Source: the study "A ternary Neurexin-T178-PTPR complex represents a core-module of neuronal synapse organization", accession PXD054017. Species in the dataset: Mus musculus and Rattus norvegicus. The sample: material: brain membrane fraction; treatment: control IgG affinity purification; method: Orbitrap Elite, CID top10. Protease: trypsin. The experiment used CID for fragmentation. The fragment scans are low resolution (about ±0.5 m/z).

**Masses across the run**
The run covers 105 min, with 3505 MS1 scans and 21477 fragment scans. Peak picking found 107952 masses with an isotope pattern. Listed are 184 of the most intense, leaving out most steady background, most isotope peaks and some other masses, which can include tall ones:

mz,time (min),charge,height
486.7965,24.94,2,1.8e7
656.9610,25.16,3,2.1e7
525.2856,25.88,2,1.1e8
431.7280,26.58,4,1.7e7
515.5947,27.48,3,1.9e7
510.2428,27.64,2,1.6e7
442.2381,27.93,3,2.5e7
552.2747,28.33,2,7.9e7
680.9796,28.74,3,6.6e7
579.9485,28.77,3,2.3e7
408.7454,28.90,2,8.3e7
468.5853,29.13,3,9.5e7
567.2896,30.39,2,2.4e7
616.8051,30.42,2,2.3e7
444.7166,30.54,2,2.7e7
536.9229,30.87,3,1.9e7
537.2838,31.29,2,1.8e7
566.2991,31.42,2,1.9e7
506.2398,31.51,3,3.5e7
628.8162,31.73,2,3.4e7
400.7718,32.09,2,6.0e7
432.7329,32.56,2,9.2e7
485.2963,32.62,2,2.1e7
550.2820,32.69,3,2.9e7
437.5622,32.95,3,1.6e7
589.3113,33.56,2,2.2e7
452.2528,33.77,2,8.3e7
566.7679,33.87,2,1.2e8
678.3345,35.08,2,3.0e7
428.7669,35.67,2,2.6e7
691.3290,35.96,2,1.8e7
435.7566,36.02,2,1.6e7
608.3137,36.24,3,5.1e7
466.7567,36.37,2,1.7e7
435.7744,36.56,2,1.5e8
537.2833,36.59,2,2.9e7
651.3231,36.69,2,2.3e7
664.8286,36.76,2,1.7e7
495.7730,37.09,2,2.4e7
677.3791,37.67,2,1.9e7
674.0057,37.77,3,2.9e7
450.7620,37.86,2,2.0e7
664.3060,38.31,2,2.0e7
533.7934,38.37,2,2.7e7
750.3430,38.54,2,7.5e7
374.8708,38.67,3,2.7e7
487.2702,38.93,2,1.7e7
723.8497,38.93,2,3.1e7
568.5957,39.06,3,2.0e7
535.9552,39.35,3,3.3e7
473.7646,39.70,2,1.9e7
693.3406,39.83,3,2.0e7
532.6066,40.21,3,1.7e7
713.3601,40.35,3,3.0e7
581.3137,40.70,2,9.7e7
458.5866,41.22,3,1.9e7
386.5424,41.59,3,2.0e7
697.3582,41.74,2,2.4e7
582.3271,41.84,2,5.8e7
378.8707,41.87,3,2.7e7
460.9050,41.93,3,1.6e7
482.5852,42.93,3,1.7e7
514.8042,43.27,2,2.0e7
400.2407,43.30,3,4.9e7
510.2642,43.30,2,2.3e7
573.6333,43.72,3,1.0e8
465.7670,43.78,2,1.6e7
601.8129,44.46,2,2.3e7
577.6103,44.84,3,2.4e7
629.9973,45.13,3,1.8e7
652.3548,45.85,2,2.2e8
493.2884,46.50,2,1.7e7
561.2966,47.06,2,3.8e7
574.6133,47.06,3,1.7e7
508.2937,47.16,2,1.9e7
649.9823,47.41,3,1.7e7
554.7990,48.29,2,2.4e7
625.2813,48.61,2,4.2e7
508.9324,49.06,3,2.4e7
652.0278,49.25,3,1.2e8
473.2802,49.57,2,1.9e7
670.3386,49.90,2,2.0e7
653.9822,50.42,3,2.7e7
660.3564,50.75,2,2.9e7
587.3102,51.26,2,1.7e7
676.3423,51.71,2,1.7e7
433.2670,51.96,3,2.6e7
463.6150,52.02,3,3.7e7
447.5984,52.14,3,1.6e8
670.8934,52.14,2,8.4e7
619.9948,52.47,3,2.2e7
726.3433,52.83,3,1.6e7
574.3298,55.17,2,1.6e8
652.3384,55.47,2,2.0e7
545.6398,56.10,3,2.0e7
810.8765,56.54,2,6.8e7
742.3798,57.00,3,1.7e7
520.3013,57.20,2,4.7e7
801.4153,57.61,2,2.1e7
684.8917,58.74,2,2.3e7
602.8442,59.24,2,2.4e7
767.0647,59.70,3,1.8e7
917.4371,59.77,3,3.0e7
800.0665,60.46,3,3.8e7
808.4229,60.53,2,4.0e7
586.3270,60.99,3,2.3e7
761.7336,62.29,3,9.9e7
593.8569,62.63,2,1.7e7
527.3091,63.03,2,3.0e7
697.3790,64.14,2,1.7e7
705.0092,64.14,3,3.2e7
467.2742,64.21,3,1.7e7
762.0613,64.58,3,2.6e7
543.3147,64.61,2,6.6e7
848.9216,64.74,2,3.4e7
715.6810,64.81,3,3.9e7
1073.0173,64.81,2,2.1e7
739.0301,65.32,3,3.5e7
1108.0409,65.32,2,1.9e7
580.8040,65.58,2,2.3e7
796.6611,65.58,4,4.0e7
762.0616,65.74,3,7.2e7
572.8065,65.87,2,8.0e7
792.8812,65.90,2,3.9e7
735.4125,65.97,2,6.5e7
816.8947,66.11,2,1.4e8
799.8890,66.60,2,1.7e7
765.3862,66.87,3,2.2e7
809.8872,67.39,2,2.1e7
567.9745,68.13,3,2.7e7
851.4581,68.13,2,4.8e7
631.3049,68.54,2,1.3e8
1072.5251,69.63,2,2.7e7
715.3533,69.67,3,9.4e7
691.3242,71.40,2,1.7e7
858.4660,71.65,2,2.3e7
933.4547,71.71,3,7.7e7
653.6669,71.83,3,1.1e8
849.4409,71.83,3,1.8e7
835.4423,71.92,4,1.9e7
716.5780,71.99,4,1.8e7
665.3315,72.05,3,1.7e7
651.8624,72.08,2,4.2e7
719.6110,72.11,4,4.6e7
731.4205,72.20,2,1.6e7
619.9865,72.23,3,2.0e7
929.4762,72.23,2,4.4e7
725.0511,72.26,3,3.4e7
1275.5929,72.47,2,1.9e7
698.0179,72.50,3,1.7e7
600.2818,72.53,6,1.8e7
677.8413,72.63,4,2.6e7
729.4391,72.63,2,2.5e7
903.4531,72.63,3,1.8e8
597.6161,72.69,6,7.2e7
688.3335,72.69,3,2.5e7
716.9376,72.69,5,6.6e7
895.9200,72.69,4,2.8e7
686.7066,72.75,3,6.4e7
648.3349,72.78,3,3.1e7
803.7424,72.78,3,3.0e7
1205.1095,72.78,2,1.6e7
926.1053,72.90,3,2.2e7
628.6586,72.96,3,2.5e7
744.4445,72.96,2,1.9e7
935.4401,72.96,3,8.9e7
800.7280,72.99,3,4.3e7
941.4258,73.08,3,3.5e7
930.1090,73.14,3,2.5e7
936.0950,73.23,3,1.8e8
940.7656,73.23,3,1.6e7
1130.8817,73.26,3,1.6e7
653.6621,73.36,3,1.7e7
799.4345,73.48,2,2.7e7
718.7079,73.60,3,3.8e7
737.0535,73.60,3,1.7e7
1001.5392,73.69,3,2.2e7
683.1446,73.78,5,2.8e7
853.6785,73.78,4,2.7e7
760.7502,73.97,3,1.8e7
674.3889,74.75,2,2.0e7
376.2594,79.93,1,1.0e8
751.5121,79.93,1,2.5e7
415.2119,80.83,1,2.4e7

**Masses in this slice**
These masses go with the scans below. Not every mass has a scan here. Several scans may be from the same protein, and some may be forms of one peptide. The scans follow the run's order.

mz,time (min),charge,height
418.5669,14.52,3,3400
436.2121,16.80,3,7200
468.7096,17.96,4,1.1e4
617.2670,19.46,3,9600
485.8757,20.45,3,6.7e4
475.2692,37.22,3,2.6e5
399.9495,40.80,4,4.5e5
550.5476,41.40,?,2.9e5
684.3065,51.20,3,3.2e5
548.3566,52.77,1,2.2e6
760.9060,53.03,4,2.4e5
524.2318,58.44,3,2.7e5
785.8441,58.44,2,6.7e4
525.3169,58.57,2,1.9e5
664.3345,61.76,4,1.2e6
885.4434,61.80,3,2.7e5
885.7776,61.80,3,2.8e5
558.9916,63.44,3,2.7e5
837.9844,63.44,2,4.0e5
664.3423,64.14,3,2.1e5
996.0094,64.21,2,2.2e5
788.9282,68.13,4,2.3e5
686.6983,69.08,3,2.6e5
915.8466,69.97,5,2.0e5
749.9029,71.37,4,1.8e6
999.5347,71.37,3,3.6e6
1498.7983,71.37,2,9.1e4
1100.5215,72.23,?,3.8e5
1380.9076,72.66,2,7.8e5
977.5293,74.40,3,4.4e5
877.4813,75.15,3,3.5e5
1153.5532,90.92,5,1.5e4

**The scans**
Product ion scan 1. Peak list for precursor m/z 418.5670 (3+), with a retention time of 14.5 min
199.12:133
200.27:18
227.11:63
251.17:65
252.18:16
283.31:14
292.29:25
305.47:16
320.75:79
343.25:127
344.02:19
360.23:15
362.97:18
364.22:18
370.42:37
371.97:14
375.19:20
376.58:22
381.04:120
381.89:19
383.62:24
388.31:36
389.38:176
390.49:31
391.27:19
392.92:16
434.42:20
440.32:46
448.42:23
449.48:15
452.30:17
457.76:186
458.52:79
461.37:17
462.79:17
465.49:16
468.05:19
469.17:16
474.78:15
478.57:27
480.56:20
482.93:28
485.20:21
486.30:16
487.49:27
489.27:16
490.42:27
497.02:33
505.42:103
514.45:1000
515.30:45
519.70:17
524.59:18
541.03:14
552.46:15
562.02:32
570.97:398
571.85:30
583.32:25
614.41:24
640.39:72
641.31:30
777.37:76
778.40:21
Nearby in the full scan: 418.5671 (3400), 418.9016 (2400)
Fragment annotation: 199.12 (a2+); 227.11 (b2+); 292.29 (y5++); 320.75 (y6++); 343.25 (y9+++); 381.04 (y10+++ or y3-H2O+); 389.38 (y7++); 457.76 (y8++); 497.02 (b9++); 505.42 (y9-H2O++); 514.45 (y9++); 570.97 (y10++); 583.32 (y5+); 614.41 (b5+); 640.39 (y6+); 641.31 (y6+ 13C); 777.37 (y7+); 778.40 (y7+ 13C)
Proposed peptide: ILIHHGPSHSR (99%)
From: Ankyrin repeat and sterile alpha motif domain-containing protein 1B (Anks1b, Q8BIZ1, Mus musculus)

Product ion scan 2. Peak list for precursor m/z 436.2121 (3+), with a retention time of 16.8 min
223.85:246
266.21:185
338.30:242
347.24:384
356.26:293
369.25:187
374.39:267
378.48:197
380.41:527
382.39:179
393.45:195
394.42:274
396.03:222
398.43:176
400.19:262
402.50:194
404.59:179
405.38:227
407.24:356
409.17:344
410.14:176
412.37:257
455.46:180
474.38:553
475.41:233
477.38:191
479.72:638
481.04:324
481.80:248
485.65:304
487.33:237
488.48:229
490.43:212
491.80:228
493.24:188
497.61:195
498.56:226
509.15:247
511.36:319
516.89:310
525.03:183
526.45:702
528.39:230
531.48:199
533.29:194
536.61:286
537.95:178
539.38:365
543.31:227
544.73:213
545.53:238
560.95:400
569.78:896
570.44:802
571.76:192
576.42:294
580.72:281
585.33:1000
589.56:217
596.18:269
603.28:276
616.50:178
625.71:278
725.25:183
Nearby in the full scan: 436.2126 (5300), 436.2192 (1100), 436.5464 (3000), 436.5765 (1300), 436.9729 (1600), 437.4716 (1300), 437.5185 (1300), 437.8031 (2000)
Fragment annotation: 356.26 (y6++); 412.37 (y3+); 479.72 (y8++); 481.04 (b4+); 511.36 (y4+); 516.89 (b9++); 580.72 (b10++); 585.33 (y10++); 596.18 (b5+); 725.25 (b6+)
Proposed peptide: HPDMDEAVHKK (99%)
From: SH3 and multiple ankyrin repeat domains protein 1 (Shank1, D3YZU1, Mus musculus)

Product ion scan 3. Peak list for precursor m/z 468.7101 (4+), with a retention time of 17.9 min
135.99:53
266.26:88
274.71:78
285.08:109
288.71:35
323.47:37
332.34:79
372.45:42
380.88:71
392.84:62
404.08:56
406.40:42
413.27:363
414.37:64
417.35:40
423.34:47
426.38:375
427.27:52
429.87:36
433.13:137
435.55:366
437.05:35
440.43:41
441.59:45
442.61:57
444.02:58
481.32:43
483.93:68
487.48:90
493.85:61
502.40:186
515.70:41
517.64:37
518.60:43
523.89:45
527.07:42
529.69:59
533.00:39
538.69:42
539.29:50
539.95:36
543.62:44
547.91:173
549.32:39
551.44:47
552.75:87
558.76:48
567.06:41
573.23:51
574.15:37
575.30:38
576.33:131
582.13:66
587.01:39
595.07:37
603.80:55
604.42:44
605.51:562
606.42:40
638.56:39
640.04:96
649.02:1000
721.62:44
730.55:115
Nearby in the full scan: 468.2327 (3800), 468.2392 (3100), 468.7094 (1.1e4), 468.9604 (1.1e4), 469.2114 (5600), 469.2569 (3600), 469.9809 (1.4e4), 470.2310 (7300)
Fragment annotation: 285.08 (b2+); 413.27 (b3+); 414.37 (b3+ 13C); 426.38 (y7++); 433.13 (y11+++); 487.48 (y12+++); 502.40 (b8-H2O++); 547.91 (y9++); 551.44 (y5+); 576.33 (b4+); 605.51 (y10++); 640.04 (y11-H2O++); 649.02 (y11++); 730.55 (y12++)
Proposed peptide: RQQYSDQDYHSSTEK (99%)
From: Tight junction protein 2 (Tjp2, Q9Z0U1, Mus musculus)

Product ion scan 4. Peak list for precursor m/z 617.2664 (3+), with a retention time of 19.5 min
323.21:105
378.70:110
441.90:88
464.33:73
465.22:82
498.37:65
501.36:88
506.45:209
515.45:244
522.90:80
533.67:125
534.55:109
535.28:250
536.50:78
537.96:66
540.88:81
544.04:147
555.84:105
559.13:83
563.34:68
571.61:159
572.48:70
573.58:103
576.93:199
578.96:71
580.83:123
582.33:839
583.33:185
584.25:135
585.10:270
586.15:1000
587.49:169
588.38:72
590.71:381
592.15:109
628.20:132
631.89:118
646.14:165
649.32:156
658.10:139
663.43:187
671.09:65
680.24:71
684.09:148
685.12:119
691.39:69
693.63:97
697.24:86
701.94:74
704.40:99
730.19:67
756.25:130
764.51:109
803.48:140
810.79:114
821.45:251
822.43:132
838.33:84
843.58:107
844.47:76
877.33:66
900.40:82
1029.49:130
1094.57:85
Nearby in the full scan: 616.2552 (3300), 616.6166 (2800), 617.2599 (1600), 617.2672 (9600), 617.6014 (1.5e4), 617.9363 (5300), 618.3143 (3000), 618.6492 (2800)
Fragment annotation: 378.70 (b6++); 441.90 (b8-H2O++); 464.33 (y4+); 465.22 (b4+); 506.45 (b9-H2O++); 515.45 (b9++); 535.28 (y5+); 544.04 (b10++); 628.20 (b5+); 663.43 (y6+); 693.63 (y13++ or b13++); 756.25 (b6+); 764.51 (y7+); 821.45 (y8+); 822.43 (y8+ 13C); 843.58 (b16-H2O++ or b7+); 900.40 (b8+); 1029.49 (b9+); 1094.57 (y11+)
Proposed peptide: PDDHYQSGEGTQATTDK (99%)
From: Inositol 1,4,5-trisphosphate-gated calcium channel ITPR1 (Itpr1, P11881, Mus musculus)

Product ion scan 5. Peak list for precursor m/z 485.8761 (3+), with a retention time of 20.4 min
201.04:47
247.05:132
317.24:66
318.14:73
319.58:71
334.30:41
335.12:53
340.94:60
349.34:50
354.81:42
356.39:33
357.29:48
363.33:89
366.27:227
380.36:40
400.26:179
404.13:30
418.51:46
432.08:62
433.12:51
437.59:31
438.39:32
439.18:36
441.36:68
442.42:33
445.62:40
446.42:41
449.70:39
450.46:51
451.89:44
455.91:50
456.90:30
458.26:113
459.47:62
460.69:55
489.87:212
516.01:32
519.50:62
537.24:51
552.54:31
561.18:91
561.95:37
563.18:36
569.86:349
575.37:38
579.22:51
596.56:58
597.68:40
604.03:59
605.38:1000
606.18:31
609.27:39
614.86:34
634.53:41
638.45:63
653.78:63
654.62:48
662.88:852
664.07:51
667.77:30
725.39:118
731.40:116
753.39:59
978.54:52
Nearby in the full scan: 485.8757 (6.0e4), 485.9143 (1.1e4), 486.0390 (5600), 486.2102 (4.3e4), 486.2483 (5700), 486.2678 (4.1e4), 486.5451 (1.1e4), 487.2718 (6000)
Fragment annotation: 247.05 (b2+); 318.14 (b3+); 400.26 (y3+); 441.36 (y7++); 489.87 (y8++); 537.24 (y4+); 561.18 (y9-NH3++ or y9-H2O++); 569.86 (y9++); 575.37 (b5+); 605.38 (y10++); 638.45 (y5+); 662.88 (y11++); 753.39 (y6+); 978.54 (y8+)
Proposed peptide: MDAC[Carbamidomethyl]PQDTHPQR (99%)
From: Junctophilin-3 (Jph3, Q9ET77, Mus musculus)

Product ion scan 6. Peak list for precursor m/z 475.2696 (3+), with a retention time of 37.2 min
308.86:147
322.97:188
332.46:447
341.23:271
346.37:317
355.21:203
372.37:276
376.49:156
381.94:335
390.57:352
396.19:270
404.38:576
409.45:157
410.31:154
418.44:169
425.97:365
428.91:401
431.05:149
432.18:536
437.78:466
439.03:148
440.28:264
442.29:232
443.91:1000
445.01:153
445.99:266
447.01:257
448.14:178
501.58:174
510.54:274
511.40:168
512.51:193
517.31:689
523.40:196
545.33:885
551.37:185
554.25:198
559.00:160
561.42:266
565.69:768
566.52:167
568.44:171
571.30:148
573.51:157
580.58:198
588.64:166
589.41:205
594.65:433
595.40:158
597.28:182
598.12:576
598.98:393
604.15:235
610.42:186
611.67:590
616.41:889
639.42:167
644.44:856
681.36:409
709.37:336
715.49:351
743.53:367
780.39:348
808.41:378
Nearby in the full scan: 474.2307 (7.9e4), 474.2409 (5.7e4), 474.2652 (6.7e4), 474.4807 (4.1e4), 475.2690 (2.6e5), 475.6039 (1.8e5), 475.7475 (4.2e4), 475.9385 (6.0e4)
Fragment annotation: no assignments
Proposed peptide: unknown

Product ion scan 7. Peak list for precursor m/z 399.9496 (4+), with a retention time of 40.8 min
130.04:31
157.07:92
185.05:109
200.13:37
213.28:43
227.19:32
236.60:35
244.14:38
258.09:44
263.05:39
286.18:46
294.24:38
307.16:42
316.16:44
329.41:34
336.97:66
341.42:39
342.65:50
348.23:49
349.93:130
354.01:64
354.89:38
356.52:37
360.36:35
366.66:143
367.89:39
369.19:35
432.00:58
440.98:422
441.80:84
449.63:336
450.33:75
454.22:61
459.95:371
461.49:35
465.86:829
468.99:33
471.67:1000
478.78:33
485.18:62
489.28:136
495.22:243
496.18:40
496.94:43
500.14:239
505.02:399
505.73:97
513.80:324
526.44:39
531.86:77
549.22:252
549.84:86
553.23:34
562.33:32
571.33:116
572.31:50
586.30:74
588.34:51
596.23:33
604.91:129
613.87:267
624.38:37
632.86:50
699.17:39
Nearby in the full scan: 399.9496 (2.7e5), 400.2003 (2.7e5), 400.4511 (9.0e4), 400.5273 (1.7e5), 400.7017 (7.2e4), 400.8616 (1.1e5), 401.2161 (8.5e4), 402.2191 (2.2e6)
Fragment annotation: 157.07 (a2+); 185.05 (b2+); 349.93 (b6++ or y5++); 366.66 (y9+++); 449.63 (y7++ or b8++); 471.67 (y11+++); 495.22 (y12+++); 500.14 (b4+); 513.80 (y8++); 549.22 (y9++); 562.33 (y4+); 571.33 (b5+); 572.31 (b5+ 13C); 604.91 (y10-H2O++); 613.87 (y10++)
Proposed peptide: LAWEAQQAHFHMK (99%)
From: Rho GTPase-activating protein 39 (Arhgap39, P59281, Mus musculus)

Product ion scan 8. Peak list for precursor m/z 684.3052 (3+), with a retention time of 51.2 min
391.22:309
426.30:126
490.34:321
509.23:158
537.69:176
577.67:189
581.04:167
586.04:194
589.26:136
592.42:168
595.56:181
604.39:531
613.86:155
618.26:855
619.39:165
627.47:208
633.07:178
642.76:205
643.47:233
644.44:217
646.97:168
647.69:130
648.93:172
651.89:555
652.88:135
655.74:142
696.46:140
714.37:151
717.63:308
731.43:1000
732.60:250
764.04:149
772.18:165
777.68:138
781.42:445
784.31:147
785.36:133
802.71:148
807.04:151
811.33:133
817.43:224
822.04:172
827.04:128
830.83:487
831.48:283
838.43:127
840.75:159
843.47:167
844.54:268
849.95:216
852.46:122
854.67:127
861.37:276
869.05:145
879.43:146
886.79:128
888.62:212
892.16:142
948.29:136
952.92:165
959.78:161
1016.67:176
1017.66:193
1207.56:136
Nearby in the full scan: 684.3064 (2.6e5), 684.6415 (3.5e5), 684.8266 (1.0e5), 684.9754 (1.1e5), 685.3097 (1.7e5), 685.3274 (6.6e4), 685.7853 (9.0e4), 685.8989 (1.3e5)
Fragment annotation: 391.22 (y3+); 490.34 (y4+); 509.23 (b9-H2O++ or y9++); 604.39 (b11++); 618.26 (y5+); 619.39 (y5+ 13C); 651.89 (b12-H2O++); 714.37 (b6+ or y6-NH3+); 717.63 (b13++); 731.43 (y6+); 732.60 (y6+ 13C); 781.42 (b14++); 822.04 (b15-H2O++); 830.83 (b15++); 844.54 (y7+); 861.37 (b7+); 879.43 (b16-H2O++); 888.62 (b16++); 952.92 (b17++); 1207.56 (b11+)
Proposed peptide: NHDEMSFSSGDIIQVDEK (99%)
From: Intersectin-2 (Itsn2, Q9Z0R6, Mus musculus)

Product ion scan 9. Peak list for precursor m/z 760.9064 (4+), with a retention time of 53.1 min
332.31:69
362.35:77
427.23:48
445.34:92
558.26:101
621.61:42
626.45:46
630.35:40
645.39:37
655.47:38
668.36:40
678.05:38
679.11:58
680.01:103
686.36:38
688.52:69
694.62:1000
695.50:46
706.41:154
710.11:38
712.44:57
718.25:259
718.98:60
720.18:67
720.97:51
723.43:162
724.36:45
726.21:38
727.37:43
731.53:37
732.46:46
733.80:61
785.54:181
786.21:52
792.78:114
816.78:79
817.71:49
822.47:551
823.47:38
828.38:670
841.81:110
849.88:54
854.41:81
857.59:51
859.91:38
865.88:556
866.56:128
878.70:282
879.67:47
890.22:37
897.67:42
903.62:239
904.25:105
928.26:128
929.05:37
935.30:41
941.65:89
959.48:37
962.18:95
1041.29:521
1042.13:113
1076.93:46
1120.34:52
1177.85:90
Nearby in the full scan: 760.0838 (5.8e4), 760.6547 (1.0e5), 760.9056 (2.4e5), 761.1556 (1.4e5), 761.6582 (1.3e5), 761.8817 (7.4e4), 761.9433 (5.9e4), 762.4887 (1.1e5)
Fragment annotation: no assignments
Proposed peptide: unidentified

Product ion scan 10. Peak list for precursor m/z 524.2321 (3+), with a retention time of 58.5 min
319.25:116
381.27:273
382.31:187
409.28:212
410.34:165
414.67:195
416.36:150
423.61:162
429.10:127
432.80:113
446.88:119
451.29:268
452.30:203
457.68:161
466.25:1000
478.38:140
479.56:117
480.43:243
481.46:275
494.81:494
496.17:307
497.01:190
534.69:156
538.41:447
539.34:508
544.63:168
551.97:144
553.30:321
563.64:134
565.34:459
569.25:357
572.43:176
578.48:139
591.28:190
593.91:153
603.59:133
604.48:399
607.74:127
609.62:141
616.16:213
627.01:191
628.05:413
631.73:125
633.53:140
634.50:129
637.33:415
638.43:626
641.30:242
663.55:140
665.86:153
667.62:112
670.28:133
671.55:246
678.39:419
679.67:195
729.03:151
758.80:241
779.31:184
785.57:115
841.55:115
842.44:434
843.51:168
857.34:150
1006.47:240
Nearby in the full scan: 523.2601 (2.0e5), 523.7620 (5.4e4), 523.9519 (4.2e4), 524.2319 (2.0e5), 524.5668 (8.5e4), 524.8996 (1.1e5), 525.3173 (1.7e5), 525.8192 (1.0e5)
Fragment annotation: 319.25 (y3+); 381.27 (b3+); 466.25 (y4+); 494.81 (b8-H2O++); 553.30 (b9++); 565.34 (y5+); 627.01 (b10++); 641.30 (b5+); 670.28 (b11++); 857.34 (b7-H2O+); 1006.47 (b8+)
Proposed peptide: HENEMFSMVFSGR (98%)
From: V-type proton ATPase 116 kDa subunit a 1 (Atp6v0a1, Q9Z1G4, Mus musculus)

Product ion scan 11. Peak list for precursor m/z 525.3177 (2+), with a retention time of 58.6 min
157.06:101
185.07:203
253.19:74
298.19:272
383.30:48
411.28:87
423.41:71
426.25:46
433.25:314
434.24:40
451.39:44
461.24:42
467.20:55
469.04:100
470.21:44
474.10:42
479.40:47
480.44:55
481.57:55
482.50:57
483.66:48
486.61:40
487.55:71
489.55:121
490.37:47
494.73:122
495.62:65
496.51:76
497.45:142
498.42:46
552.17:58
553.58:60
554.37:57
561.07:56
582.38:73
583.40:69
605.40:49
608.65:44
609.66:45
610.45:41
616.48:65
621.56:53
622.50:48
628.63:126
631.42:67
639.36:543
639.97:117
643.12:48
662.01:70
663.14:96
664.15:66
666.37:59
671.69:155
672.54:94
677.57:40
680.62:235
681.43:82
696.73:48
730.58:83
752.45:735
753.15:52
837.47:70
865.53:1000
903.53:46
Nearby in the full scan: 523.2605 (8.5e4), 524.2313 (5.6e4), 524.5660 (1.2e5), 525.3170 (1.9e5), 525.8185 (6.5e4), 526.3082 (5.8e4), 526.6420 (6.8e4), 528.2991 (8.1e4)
Fragment annotation: 157.06 (a2+); 185.07 (b2+); 298.19 (b3+); 383.30 (a4+); 411.28 (b4+); 423.41 (y3+); 433.25 (y7++); 639.36 (y5+); 752.45 (y6+); 865.53 (y7+); 903.53 (b8+)
Proposed peptide: ALLLST[Formyl]YIK (85%)
From: AP-2 complex subunit alpha-1 (Ap2a1, P17426, Mus musculus) (or a close relative)

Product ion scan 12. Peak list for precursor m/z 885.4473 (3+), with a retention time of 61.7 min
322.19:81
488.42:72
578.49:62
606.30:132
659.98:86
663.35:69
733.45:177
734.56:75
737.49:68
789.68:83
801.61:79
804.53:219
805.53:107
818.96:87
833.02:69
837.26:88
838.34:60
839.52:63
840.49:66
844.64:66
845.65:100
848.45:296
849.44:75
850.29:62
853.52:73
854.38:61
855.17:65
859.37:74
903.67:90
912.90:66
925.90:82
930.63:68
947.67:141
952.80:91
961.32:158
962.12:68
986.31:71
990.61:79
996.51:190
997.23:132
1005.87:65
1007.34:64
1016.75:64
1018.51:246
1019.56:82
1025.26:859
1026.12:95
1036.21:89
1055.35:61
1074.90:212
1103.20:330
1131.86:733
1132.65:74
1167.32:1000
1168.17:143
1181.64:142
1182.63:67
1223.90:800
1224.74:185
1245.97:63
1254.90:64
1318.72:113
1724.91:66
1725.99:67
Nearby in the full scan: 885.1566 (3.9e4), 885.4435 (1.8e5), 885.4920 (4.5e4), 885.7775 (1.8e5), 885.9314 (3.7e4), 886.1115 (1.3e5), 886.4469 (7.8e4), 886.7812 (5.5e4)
Fragment annotation: 322.19 (b3+); 488.42 (y4+); 606.30 (b7+); 659.98 (y12++ or b14-H2O++); 663.35 (b8+); 737.49 (b15++); 818.96 (b16++); 845.65 (b17-H2O++); 848.45 (y8+); 849.44 (y8+ 13C); 930.63 (b11+); 947.67 (b19++); 996.51 (y18++); 1018.51 (y10+); 1019.56 (y10+ 13C); 1025.26 (y19++); 1103.20 (y21++); 1131.86 (y22++); 1167.32 (y23++); 1181.64 (y11+); 1182.63 (y11+ 13C); 1223.90 (y24++); 1318.72 (y12+); 1724.91 (y15+); 1725.99 (y15+ 13C)
Proposed peptide: AHLAGGVGPAVGWYHYAVSTGDEALR (99%)
From: BTB/POZ domain-containing protein 17 (Btbd17, Q9DB72, Mus musculus)

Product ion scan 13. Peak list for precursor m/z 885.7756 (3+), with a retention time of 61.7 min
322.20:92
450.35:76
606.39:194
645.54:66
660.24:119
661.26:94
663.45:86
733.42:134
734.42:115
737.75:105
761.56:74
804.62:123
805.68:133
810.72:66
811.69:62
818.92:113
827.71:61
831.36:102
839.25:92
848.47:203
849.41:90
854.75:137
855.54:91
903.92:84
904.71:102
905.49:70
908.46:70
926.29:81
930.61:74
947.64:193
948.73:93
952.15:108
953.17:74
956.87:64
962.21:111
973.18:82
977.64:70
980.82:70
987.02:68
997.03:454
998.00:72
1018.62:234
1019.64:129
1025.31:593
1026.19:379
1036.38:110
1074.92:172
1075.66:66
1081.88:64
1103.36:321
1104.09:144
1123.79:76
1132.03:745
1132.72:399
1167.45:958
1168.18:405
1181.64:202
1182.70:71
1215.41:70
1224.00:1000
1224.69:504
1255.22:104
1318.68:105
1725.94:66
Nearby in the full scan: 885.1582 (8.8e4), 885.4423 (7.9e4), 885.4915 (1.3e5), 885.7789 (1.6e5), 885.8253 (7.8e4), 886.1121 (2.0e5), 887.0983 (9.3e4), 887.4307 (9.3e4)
Fragment annotation: 322.20 (b3+); 450.35 (b5+); 606.39 (b7+); 645.54 (b8-H2O+); 663.45 (b8+); 737.75 (b15++); 761.56 (y7+); 818.92 (b16++); 831.36 (b10+ or y8-NH3+); 848.47 (y8+); 849.41 (y8+ 13C); 854.75 (b17++); 930.61 (b11+); 947.64 (b19++ or y9+); 1018.62 (y10+); 1019.64 (y10+ 13C); 1025.31 (y19++); 1074.92 (y20++ or b22-H2O++); 1103.36 (y21++); 1132.03 (y22++); 1167.45 (y23++); 1181.64 (y11+); 1182.70 (y11+ 13C); 1224.00 (y24++); 1318.68 (y12+)
Proposed peptide: AHLAGGVGPAVGWYHYAVSTGDEALR as its M+1 isotope (99%)
From: BTB/POZ domain-containing protein 17 (Btbd17, Q9DB72, Mus musculus)

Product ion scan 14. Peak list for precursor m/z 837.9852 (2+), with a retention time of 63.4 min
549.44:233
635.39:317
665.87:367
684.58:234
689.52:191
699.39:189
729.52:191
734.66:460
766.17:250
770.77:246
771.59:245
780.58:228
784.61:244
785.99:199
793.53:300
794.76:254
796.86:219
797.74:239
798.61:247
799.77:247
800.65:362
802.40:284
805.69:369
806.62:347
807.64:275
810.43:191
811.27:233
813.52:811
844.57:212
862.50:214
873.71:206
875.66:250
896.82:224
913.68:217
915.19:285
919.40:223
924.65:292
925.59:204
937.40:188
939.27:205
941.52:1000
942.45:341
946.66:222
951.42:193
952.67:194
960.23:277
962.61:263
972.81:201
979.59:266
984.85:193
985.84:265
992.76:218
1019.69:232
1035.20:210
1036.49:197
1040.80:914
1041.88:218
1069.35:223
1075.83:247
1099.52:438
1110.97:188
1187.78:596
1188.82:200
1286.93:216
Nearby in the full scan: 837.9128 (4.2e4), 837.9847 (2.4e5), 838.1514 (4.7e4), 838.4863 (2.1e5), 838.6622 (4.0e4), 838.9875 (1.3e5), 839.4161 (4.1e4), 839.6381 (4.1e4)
Fragment annotation: 635.39 (b5+); 734.66 (b6+); 813.52 (y8+); 844.57 (b7-H2O+); 862.50 (b7+); 941.52 (y9+); 942.45 (y9+ 13C); 1040.80 (y10+); 1041.88 (y10+ 13C); 1187.78 (y11+); 1188.82 (y11+ 13C); 1286.93 (y12+)
Proposed peptide: FLQVFVQPANVAITK (90%)
From: Rho GTPase-activating protein 39 (Arhgap39, P59281, Mus musculus)

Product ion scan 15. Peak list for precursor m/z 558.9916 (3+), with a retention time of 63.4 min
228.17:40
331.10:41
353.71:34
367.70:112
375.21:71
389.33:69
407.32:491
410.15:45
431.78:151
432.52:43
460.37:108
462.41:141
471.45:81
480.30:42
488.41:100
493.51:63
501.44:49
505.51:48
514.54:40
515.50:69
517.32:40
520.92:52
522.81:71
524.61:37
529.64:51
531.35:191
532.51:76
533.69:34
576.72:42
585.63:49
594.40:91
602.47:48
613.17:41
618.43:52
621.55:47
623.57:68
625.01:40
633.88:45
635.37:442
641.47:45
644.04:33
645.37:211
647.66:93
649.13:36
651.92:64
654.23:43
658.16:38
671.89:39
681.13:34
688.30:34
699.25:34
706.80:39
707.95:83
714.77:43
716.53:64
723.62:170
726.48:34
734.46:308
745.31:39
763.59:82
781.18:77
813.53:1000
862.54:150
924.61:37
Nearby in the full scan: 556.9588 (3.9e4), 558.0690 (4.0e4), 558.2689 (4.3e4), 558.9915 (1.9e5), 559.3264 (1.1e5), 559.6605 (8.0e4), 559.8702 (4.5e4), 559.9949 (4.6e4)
Same neutral mass as scan 14, at another charge and at about the same time. Recurring here: scan 14's b5+, b6+, b7+ and y8+.
Fragment annotation: 389.33 (b3+); 407.32 (y8++); 431.78 (b7++); 460.37 (a4+); 462.41 (y9-H2O++); 471.45 (y9++ or b8-H2O++); 480.30 (b8++); 488.41 (b4+); 520.92 (y10++); 531.35 (y5+); 532.51 (y5+ 13C); 594.40 (y11++); 635.37 (b5+); 644.04 (y12++); 645.37 (y6+); 707.95 (y13++); 734.46 (b6+); 813.53 (y8+); 862.54 (b7+)
Proposed peptide: FLQVFVQPANVAITK (99%)
From: Rho GTPase-activating protein 39 (Arhgap39, P59281, Mus musculus)

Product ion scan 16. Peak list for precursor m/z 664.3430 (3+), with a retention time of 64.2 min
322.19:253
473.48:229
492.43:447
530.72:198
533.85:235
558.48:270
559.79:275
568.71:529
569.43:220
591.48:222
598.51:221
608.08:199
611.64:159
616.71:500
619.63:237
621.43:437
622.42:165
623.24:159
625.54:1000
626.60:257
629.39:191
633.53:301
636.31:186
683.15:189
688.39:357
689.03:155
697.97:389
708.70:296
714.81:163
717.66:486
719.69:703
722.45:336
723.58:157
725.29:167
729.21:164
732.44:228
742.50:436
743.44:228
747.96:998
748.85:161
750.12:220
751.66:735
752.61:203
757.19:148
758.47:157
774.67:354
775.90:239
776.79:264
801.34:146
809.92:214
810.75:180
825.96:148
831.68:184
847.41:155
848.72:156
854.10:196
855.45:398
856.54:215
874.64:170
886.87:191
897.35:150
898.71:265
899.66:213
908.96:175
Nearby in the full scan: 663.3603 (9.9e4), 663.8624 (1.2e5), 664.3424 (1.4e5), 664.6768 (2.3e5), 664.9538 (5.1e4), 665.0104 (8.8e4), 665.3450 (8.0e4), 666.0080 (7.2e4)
Fragment annotation: 322.19 (y2+); 492.43 (y4+); 558.48 (b5+); 568.71 (y10++); 621.43 (y5+); 622.42 (y5+ 13C); 625.54 (y11++); 717.66 (y13++); 722.45 (y6+); 723.58 (y6+ 13C); 742.50 (b7+); 743.44 (b7+ 13C); 831.68 (y15++); 855.45 (b8+); 856.54 (b8+ 13C); 908.96 (b17++)
Proposed peptide: LSEEVLALNGDQTEGIFR (90%)
From: Rho GTPase-activating protein 39 (Arhgap39, P59281, Mus musculus)

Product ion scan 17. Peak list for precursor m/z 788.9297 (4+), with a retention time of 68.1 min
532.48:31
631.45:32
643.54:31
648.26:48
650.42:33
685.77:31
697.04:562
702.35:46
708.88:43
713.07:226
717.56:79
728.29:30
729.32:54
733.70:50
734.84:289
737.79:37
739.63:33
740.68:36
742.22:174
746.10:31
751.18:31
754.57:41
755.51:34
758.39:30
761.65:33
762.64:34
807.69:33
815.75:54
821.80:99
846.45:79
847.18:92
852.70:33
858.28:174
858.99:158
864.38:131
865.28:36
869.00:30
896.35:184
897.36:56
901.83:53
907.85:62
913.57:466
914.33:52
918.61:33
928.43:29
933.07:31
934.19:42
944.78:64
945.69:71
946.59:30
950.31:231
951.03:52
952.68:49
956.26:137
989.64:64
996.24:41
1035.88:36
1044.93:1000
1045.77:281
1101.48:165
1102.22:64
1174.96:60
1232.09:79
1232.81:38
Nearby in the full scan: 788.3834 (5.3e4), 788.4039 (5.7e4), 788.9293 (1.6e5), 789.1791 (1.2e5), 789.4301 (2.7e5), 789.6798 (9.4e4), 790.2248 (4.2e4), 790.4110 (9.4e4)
Fragment annotation: 631.45 (y5+); 697.04 (y19+++); 702.35 (y6+); 734.84 (y20+++); 821.80 (y22+++); 864.38 (y23+++); 896.35 (y16++); 913.57 (y24+++); 945.69 (y17++); 956.26 (y25+++); 996.24 (y18++); 1044.93 (y19++); 1101.48 (y20++)
Proposed peptide: TSVQFQNFLPTVVHPGDLQTQLAVQTKR (99%)
From: AP-2 complex subunit alpha-1 (Ap2a1, P17426, Mus musculus)

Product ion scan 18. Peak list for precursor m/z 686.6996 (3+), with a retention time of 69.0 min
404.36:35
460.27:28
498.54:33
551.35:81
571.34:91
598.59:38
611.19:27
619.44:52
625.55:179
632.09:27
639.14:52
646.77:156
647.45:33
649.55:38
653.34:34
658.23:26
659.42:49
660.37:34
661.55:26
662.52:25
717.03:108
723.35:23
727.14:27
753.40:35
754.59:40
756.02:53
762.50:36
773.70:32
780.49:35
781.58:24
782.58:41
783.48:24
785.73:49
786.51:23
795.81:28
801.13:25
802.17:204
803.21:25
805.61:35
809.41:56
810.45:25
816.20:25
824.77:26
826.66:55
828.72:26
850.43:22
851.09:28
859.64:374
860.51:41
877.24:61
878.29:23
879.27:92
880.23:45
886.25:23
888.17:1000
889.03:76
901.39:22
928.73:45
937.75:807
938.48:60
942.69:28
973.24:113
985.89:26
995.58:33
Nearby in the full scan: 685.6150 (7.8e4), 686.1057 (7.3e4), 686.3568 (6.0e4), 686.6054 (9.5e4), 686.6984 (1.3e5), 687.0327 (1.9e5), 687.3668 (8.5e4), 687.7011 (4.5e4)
Fragment annotation: 404.36 (y3+); 551.35 (y4+); 625.55 (b12++ or y16+++); 717.03 (y11++); 782.58 (b8+); 783.48 (b8+ 13C); 802.17 (y13++); 809.41 (y6+); 810.45 (y6+ 13C); 859.64 (y14++); 888.17 (y15++); 937.75 (y16++); 973.24 (y17++); 995.58 (y7+)
Proposed peptide: LAVGN[Deamidated]GLRPAIWEEFTQR (90%)
From: Long-chain fatty acid transport protein 1 (Slc27a1, Q60714, Mus musculus)

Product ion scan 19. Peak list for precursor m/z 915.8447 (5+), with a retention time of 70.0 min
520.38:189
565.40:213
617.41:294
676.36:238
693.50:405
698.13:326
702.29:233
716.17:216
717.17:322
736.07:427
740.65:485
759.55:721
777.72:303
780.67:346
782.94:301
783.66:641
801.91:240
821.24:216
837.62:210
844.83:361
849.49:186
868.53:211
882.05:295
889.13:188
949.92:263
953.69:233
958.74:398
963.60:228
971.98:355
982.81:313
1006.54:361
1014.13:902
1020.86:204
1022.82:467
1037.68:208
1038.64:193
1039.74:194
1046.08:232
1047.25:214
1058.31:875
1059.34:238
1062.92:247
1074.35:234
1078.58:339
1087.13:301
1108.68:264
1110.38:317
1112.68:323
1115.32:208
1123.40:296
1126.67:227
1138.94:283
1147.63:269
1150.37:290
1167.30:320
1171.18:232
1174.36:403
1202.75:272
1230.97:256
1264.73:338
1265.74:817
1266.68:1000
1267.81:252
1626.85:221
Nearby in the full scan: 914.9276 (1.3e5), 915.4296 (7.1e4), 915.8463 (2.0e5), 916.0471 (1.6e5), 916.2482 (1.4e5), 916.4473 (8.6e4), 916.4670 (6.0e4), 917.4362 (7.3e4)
Fragment annotation: 520.38 (y9++ or b9-H2O++); 617.41 (y5+); 716.17 (y6+ or y12++); 759.55 (b20+++); 868.53 (b15++); 982.81 (b17++); 1006.54 (b27+++); 1087.13 (b29+++); 1115.32 (y19++); 1138.94 (b20++); 1150.37 (y20++ or y30+++); 1174.36 (b21++); 1202.75 (y10+); 1230.97 (b22++)
Proposed peptide: KHEAFESDLAAHQDRVEQIAAIAQELN[Deamidated]ELDYHDAVNVNDR (20%); or KHEAFESDLAAHQ[Deamidated]DRVEQIAAIAQELNELDYHDAVNVNDR (20%); or KHEAFESDLAAHQDRVEQ[Deamidated]IAAIAQELNELDYHDAVNVNDR (20%); or KHEAFESDLAAHQDRVEQIAAIAQ[Deamidated]ELNELDYHDAVNVNDR (10%)
The fragments leave the site open.
From: Alpha-actinin-2 (Actn2, Q9JI91, Mus musculus), if the peptide is right

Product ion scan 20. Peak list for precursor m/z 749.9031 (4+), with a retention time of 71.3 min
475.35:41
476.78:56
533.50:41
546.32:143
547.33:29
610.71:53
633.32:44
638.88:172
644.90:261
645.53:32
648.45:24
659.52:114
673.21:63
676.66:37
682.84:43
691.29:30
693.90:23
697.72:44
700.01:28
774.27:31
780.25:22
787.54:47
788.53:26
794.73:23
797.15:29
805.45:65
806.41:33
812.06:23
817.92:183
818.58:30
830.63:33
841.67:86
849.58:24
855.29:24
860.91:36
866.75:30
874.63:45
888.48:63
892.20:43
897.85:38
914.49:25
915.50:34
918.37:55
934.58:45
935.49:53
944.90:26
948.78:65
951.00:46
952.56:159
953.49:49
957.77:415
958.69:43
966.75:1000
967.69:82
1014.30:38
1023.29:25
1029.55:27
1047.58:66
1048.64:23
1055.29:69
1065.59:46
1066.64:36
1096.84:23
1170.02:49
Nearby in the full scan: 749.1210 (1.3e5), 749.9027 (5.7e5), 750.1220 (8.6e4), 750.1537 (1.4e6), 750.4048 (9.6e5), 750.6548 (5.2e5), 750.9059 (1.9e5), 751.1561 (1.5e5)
Relative to scan 17, the neutral mass is about 156.11 Da lighter. Shifted by that mass, divided by the ion's charge: scan 17's y5+ to 475.35 (y4+ here), y16++ to 817.92 (y15++ here), y19++ to 966.75 (y18++ here), y19+++ to 644.90 (y18+++ here).
Fragment annotation: 475.35 (y4+); 546.32 (y5+ or b5-NH3+); 638.88 (y18-H2O+++); 644.90 (y18+++); 659.52 (y6+); 700.01 (y13++); 787.54 (y7+); 788.53 (y7+ 13C); 805.45 (b7+); 806.41 (b7+ 13C); 817.92 (y15++); 888.48 (y8+); 935.49 (b8-NH3+); 952.56 (b8+); 953.49 (b8+ 13C); 957.77 (y18-H2O++); 966.75 (y18++); 1047.58 (b9-H2O+); 1065.59 (b9+); 1066.64 (b9+ 13C)
Proposed peptide: TSVQFQNFLPTVVHPGDLQTQLAVQTK (99%)
From: AP-2 complex subunit alpha-1 (Ap2a1, P17426, Mus musculus)

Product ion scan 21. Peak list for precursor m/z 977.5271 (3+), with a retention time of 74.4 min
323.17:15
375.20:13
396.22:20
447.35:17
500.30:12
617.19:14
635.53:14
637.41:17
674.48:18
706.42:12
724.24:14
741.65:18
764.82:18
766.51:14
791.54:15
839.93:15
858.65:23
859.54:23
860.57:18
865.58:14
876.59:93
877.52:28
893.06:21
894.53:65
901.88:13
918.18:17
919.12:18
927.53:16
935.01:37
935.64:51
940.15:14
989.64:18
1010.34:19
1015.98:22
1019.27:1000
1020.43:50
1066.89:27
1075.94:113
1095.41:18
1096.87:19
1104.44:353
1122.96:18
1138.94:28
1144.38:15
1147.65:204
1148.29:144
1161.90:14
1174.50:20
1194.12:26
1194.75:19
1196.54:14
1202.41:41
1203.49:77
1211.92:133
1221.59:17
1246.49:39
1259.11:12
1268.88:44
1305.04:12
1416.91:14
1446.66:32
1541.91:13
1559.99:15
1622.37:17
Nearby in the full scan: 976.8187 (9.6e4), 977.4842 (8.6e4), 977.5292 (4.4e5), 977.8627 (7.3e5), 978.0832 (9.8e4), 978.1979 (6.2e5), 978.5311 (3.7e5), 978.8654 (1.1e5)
Fragment annotation: 858.65 (y8-H2O+); 876.59 (y8+ or b8-H2O+); 894.53 (b8+); 935.01 (y17++); 1019.27 (y19++); 1075.94 (y20++); 1104.44 (y21++); 1147.65 (y22++); 1211.92 (y23++); 1246.49 (y11+)
Proposed peptide: TFFLQSGLPAPVLAEIWALSDLNKDGK (99%)
From: Intersectin-2 (Itsn2, Q9Z0R6, Mus musculus)

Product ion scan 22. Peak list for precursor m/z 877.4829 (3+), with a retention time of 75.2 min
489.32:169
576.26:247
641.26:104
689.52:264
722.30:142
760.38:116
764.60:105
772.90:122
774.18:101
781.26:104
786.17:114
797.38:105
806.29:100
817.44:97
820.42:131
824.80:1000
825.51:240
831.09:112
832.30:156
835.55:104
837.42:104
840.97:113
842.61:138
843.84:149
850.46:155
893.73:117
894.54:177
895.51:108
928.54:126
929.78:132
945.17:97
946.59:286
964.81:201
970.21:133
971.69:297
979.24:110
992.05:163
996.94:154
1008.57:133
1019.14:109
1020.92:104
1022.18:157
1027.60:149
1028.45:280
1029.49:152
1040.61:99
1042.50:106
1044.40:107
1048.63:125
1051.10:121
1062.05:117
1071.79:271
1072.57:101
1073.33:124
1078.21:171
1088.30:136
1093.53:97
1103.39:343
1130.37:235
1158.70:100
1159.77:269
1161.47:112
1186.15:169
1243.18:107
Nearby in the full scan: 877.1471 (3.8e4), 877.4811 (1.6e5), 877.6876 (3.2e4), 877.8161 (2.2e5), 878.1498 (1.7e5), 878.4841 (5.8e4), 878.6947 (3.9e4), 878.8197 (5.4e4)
Fragment annotation: 489.32 (y4+); 689.52 (y6+); 894.54 (b8+); 895.51 (b8+ 13C); 928.54 (y8-H2O+); 946.59 (y8+); 971.69 (b18++); 1071.79 (b20++); 1159.77 (b11+)
Proposed peptide: TFFLQSGLPAPVLAEIWALSDLNK (90%)
From: Intersectin-2 (Itsn2, Q9Z0R6, Mus musculus)

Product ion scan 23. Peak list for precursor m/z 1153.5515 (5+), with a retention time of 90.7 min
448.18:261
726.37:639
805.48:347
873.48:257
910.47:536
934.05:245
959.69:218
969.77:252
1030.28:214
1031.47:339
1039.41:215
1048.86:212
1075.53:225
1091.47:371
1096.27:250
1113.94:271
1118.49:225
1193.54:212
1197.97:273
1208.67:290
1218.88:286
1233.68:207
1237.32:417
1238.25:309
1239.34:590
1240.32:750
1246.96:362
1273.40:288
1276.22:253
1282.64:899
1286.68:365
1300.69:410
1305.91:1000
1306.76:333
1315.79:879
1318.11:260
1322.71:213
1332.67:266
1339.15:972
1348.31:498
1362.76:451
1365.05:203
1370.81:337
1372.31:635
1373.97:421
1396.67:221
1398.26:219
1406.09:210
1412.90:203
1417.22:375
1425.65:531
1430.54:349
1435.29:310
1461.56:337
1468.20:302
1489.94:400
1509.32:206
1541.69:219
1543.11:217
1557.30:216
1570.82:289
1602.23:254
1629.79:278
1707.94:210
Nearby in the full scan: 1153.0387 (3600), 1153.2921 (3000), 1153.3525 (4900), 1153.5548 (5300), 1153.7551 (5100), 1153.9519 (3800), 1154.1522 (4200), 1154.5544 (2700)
Fragment annotation: no assignments
Proposed peptide: not identified

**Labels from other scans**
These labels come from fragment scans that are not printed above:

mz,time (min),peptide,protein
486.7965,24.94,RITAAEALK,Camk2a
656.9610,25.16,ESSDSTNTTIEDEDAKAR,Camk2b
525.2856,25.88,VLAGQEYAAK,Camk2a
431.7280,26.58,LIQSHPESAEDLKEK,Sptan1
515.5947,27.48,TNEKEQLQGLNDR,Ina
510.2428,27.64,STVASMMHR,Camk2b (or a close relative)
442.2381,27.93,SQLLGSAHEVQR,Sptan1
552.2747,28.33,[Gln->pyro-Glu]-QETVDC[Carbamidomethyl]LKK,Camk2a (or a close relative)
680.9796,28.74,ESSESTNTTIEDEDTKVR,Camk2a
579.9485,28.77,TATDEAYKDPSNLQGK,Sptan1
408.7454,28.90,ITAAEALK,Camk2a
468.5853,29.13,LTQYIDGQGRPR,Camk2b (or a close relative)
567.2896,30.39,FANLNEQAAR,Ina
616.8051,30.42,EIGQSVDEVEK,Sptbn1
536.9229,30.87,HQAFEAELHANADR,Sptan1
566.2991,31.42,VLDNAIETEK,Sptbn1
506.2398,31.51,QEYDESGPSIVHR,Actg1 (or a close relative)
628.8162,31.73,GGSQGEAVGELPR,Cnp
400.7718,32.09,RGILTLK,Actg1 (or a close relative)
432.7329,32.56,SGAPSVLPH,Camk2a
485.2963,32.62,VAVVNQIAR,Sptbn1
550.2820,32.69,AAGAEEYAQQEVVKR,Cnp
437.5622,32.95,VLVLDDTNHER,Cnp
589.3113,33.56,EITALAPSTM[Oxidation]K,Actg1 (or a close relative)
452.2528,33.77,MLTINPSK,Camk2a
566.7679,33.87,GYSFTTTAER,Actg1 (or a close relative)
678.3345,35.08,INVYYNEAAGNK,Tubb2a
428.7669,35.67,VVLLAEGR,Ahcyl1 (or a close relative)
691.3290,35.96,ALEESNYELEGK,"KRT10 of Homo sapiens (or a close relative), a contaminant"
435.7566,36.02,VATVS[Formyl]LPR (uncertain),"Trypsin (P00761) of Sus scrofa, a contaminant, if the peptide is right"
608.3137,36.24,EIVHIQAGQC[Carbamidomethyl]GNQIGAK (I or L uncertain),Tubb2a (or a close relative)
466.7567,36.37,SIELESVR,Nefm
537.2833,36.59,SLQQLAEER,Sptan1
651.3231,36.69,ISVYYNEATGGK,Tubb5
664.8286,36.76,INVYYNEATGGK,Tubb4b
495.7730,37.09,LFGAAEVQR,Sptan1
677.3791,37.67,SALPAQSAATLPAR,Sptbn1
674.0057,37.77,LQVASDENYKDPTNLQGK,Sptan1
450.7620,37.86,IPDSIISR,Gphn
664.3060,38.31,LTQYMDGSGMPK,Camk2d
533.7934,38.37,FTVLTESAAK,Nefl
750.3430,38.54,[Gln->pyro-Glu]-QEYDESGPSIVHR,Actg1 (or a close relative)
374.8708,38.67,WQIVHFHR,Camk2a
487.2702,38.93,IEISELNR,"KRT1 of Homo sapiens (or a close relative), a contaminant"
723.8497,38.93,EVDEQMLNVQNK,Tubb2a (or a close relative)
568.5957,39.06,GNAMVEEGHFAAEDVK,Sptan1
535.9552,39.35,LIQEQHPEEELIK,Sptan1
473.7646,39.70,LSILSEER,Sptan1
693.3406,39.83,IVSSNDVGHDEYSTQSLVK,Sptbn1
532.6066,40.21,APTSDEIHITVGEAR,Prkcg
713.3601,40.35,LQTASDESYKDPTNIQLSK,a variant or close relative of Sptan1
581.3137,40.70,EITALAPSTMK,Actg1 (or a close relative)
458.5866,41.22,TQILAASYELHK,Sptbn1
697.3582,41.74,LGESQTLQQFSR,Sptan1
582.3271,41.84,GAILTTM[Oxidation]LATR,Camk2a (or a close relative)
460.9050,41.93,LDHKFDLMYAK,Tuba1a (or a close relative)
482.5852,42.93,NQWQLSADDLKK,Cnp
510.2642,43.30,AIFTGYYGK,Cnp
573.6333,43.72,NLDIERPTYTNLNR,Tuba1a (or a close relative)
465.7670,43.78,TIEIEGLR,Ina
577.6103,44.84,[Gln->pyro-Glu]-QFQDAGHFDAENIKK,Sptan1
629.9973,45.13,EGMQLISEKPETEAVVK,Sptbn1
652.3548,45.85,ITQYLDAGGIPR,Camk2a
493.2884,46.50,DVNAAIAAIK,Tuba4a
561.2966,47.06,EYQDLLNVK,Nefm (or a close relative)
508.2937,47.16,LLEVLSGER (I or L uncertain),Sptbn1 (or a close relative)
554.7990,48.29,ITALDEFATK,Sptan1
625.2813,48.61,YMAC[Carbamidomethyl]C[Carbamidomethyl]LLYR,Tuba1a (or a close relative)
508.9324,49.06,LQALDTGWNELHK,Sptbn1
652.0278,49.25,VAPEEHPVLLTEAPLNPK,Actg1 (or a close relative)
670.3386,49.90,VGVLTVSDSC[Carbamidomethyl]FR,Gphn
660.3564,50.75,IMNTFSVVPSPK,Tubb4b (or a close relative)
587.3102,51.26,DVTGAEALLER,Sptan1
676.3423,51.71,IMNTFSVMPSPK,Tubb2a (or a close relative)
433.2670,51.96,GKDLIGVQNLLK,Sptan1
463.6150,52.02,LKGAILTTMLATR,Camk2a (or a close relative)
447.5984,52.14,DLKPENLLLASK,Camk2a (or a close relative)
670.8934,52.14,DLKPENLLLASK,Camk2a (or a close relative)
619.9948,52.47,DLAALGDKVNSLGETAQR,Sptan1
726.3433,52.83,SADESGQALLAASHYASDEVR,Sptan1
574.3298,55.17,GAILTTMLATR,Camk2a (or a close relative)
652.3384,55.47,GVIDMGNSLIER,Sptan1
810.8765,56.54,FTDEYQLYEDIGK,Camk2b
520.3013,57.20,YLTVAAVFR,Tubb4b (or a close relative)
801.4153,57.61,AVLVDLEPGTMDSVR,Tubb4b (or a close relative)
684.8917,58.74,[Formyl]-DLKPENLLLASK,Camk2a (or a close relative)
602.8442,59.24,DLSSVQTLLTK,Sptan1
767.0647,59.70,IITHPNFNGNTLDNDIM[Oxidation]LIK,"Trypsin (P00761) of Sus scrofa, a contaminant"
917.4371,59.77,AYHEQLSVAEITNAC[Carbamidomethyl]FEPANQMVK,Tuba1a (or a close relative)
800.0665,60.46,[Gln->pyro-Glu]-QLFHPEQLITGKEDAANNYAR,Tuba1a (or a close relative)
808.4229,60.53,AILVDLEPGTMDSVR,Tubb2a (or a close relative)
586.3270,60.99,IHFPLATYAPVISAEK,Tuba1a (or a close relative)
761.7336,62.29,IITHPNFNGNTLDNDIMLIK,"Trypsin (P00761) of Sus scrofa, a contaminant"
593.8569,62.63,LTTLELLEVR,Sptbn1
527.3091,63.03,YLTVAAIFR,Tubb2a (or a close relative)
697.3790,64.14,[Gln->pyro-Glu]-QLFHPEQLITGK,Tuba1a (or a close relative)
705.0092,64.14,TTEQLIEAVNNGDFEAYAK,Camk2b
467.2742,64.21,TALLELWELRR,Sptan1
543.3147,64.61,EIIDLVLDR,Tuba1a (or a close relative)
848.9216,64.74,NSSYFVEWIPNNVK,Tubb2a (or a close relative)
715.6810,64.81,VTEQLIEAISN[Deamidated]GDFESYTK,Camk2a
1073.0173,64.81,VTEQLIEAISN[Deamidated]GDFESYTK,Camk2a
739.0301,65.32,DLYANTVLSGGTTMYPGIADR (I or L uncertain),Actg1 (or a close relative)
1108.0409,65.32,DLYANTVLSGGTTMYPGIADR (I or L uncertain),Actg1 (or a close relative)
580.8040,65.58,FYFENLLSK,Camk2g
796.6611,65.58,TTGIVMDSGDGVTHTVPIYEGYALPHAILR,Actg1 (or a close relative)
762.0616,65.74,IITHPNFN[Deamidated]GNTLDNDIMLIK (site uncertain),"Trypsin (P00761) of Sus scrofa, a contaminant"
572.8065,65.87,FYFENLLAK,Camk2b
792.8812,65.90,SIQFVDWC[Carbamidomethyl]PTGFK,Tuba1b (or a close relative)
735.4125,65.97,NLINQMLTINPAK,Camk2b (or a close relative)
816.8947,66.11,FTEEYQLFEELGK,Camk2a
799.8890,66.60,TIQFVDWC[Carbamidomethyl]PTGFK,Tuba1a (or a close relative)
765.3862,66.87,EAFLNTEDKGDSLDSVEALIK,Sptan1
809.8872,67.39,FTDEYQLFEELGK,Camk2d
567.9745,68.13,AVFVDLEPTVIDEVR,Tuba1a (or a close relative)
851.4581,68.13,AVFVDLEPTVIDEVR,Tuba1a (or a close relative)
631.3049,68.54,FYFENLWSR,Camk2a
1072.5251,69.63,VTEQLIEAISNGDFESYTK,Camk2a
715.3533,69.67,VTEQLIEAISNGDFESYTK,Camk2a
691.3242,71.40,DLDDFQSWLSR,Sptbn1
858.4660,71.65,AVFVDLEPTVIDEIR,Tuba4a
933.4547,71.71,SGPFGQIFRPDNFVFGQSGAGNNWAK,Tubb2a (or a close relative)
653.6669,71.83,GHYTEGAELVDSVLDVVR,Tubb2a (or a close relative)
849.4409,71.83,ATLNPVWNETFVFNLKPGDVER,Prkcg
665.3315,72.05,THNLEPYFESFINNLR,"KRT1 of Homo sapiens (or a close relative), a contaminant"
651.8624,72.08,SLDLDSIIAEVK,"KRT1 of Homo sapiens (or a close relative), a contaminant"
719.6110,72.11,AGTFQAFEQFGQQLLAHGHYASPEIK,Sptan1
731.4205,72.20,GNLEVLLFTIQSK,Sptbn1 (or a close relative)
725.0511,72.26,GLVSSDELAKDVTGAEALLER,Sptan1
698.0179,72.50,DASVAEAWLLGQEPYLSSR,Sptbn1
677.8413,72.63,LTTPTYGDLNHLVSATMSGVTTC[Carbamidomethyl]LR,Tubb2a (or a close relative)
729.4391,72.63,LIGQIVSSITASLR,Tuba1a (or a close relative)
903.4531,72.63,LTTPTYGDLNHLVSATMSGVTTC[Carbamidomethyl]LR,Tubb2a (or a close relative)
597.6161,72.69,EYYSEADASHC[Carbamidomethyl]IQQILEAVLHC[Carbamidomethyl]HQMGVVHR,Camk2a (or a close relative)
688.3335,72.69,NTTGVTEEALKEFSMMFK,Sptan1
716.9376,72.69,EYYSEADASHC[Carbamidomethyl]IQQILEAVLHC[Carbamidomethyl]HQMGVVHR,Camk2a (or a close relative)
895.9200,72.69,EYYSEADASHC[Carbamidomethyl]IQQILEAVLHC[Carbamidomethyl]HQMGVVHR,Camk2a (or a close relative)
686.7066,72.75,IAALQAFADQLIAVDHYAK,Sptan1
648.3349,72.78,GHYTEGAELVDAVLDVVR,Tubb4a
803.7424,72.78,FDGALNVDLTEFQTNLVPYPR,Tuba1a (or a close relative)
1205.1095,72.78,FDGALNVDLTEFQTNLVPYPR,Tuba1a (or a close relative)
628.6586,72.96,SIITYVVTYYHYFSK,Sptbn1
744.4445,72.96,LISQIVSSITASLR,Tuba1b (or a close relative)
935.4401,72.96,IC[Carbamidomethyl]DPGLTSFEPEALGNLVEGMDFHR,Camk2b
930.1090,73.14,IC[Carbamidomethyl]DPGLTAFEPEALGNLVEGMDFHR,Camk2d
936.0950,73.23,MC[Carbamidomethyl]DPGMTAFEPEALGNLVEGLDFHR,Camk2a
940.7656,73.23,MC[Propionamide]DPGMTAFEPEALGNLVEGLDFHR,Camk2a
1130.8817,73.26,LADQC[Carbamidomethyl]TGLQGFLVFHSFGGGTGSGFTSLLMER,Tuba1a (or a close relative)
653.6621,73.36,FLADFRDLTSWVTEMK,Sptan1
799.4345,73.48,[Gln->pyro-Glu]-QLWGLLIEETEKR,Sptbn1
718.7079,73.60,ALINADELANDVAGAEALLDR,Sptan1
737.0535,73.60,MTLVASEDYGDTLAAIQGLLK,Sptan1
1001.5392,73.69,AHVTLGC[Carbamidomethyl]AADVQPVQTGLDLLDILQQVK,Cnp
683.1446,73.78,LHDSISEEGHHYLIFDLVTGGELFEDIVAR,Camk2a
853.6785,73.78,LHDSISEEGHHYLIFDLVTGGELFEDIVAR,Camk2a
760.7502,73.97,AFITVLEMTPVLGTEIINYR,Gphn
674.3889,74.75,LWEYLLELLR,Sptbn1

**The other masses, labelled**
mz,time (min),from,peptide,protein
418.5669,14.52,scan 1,ILIHHGPSHSR,Anks1b
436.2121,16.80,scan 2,HPDMDEAVHKK,Shank1
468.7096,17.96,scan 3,RQQYSDQDYHSSTEK,Tjp2
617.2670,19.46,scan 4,PDDHYQSGEGTQATTDK,Itpr1
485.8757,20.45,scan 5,MDAC[Carbamidomethyl]PQDTHPQR,Jph3
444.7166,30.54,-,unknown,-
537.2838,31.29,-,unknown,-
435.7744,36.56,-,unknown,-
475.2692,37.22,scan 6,unknown,-
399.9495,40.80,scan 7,LAWEAQQAHFHMK,Arhgap39
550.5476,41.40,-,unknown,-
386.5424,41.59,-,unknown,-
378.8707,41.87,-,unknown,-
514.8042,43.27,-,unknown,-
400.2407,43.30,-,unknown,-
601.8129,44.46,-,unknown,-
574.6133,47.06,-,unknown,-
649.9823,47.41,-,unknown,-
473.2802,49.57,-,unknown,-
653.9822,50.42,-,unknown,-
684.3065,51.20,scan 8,NHDEMSFSSGDIIQVDEK,Itsn2
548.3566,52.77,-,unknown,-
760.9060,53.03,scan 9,unknown,-
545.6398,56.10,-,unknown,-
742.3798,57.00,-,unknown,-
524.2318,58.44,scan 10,HENEMFSMVFSGR,Atp6v0a1
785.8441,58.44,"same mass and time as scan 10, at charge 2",HENEMFSMVFSGR,Atp6v0a1
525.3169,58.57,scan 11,ALLLST[Formyl]YIK,Ap2a1 (or a close relative)
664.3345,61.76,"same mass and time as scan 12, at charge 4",AHLAGGVGPAVGWYHYAVSTGDEALR,Btbd17
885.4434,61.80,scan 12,AHLAGGVGPAVGWYHYAVSTGDEALR,Btbd17
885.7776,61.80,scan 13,AHLAGGVGPAVGWYHYAVSTGDEALR as its M+1 isotope,Btbd17
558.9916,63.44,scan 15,FLQVFVQPANVAITK,Arhgap39
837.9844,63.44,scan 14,FLQVFVQPANVAITK,Arhgap39
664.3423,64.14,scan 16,LSEEVLALNGDQTEGIFR,Arhgap39
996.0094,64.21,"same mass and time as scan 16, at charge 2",LSEEVLALNGDQTEGIFR,Arhgap39
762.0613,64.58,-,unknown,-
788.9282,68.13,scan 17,TSVQFQNFLPTVVHPGDLQTQLAVQTKR,Ap2a1
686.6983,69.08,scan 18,LAVGN[Deamidated]GLRPAIWEEFTQR,Slc27a1
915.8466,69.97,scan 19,KHEAFESDLAAHQDRVEQIAAIAQELN[Deamidated]ELDYHDAVNVNDR (only a guess),"Actn2, if the peptide is right"
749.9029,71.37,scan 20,TSVQFQNFLPTVVHPGDLQTQLAVQTK,Ap2a1
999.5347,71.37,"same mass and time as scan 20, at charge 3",TSVQFQNFLPTVVHPGDLQTQLAVQTK,Ap2a1
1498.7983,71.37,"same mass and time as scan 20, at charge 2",TSVQFQNFLPTVVHPGDLQTQLAVQTK,Ap2a1
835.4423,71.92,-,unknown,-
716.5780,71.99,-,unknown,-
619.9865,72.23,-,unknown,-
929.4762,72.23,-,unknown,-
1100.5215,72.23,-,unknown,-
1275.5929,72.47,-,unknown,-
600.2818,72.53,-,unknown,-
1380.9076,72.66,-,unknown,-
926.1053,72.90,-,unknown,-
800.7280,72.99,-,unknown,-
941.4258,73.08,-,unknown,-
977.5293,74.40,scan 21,TFFLQSGLPAPVLAEIWALSDLNKDGK,Itsn2
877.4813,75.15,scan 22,TFFLQSGLPAPVLAEIWALSDLNK,Itsn2
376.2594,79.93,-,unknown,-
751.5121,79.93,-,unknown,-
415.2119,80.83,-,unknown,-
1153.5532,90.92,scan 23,unknown,-

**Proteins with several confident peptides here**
- Scans 7, 14, 15 and 16: 3 peptides of Rho GTPase-activating protein 39 (Arhgap39, P59281, Mus musculus). These scans cover residues 552-564, 939-956 and 1041-1055 of its 1107 residues.
- Scans 8, 21 and 22: 3 peptides of Intersectin-2 (Itsn2, Q9Z0R6, Mus musculus). These scans cover residues 47-73 and 733-750 of its 1659 residues.
- Scans 11, 17 and 20: 3 peptides of AP-2 complex subunit alpha-1 (Ap2a1, P17426, Mus musculus). These scans cover residues 539-547 and 784-811 of its 977 residues. 1 of the peptides could also come from a close relative.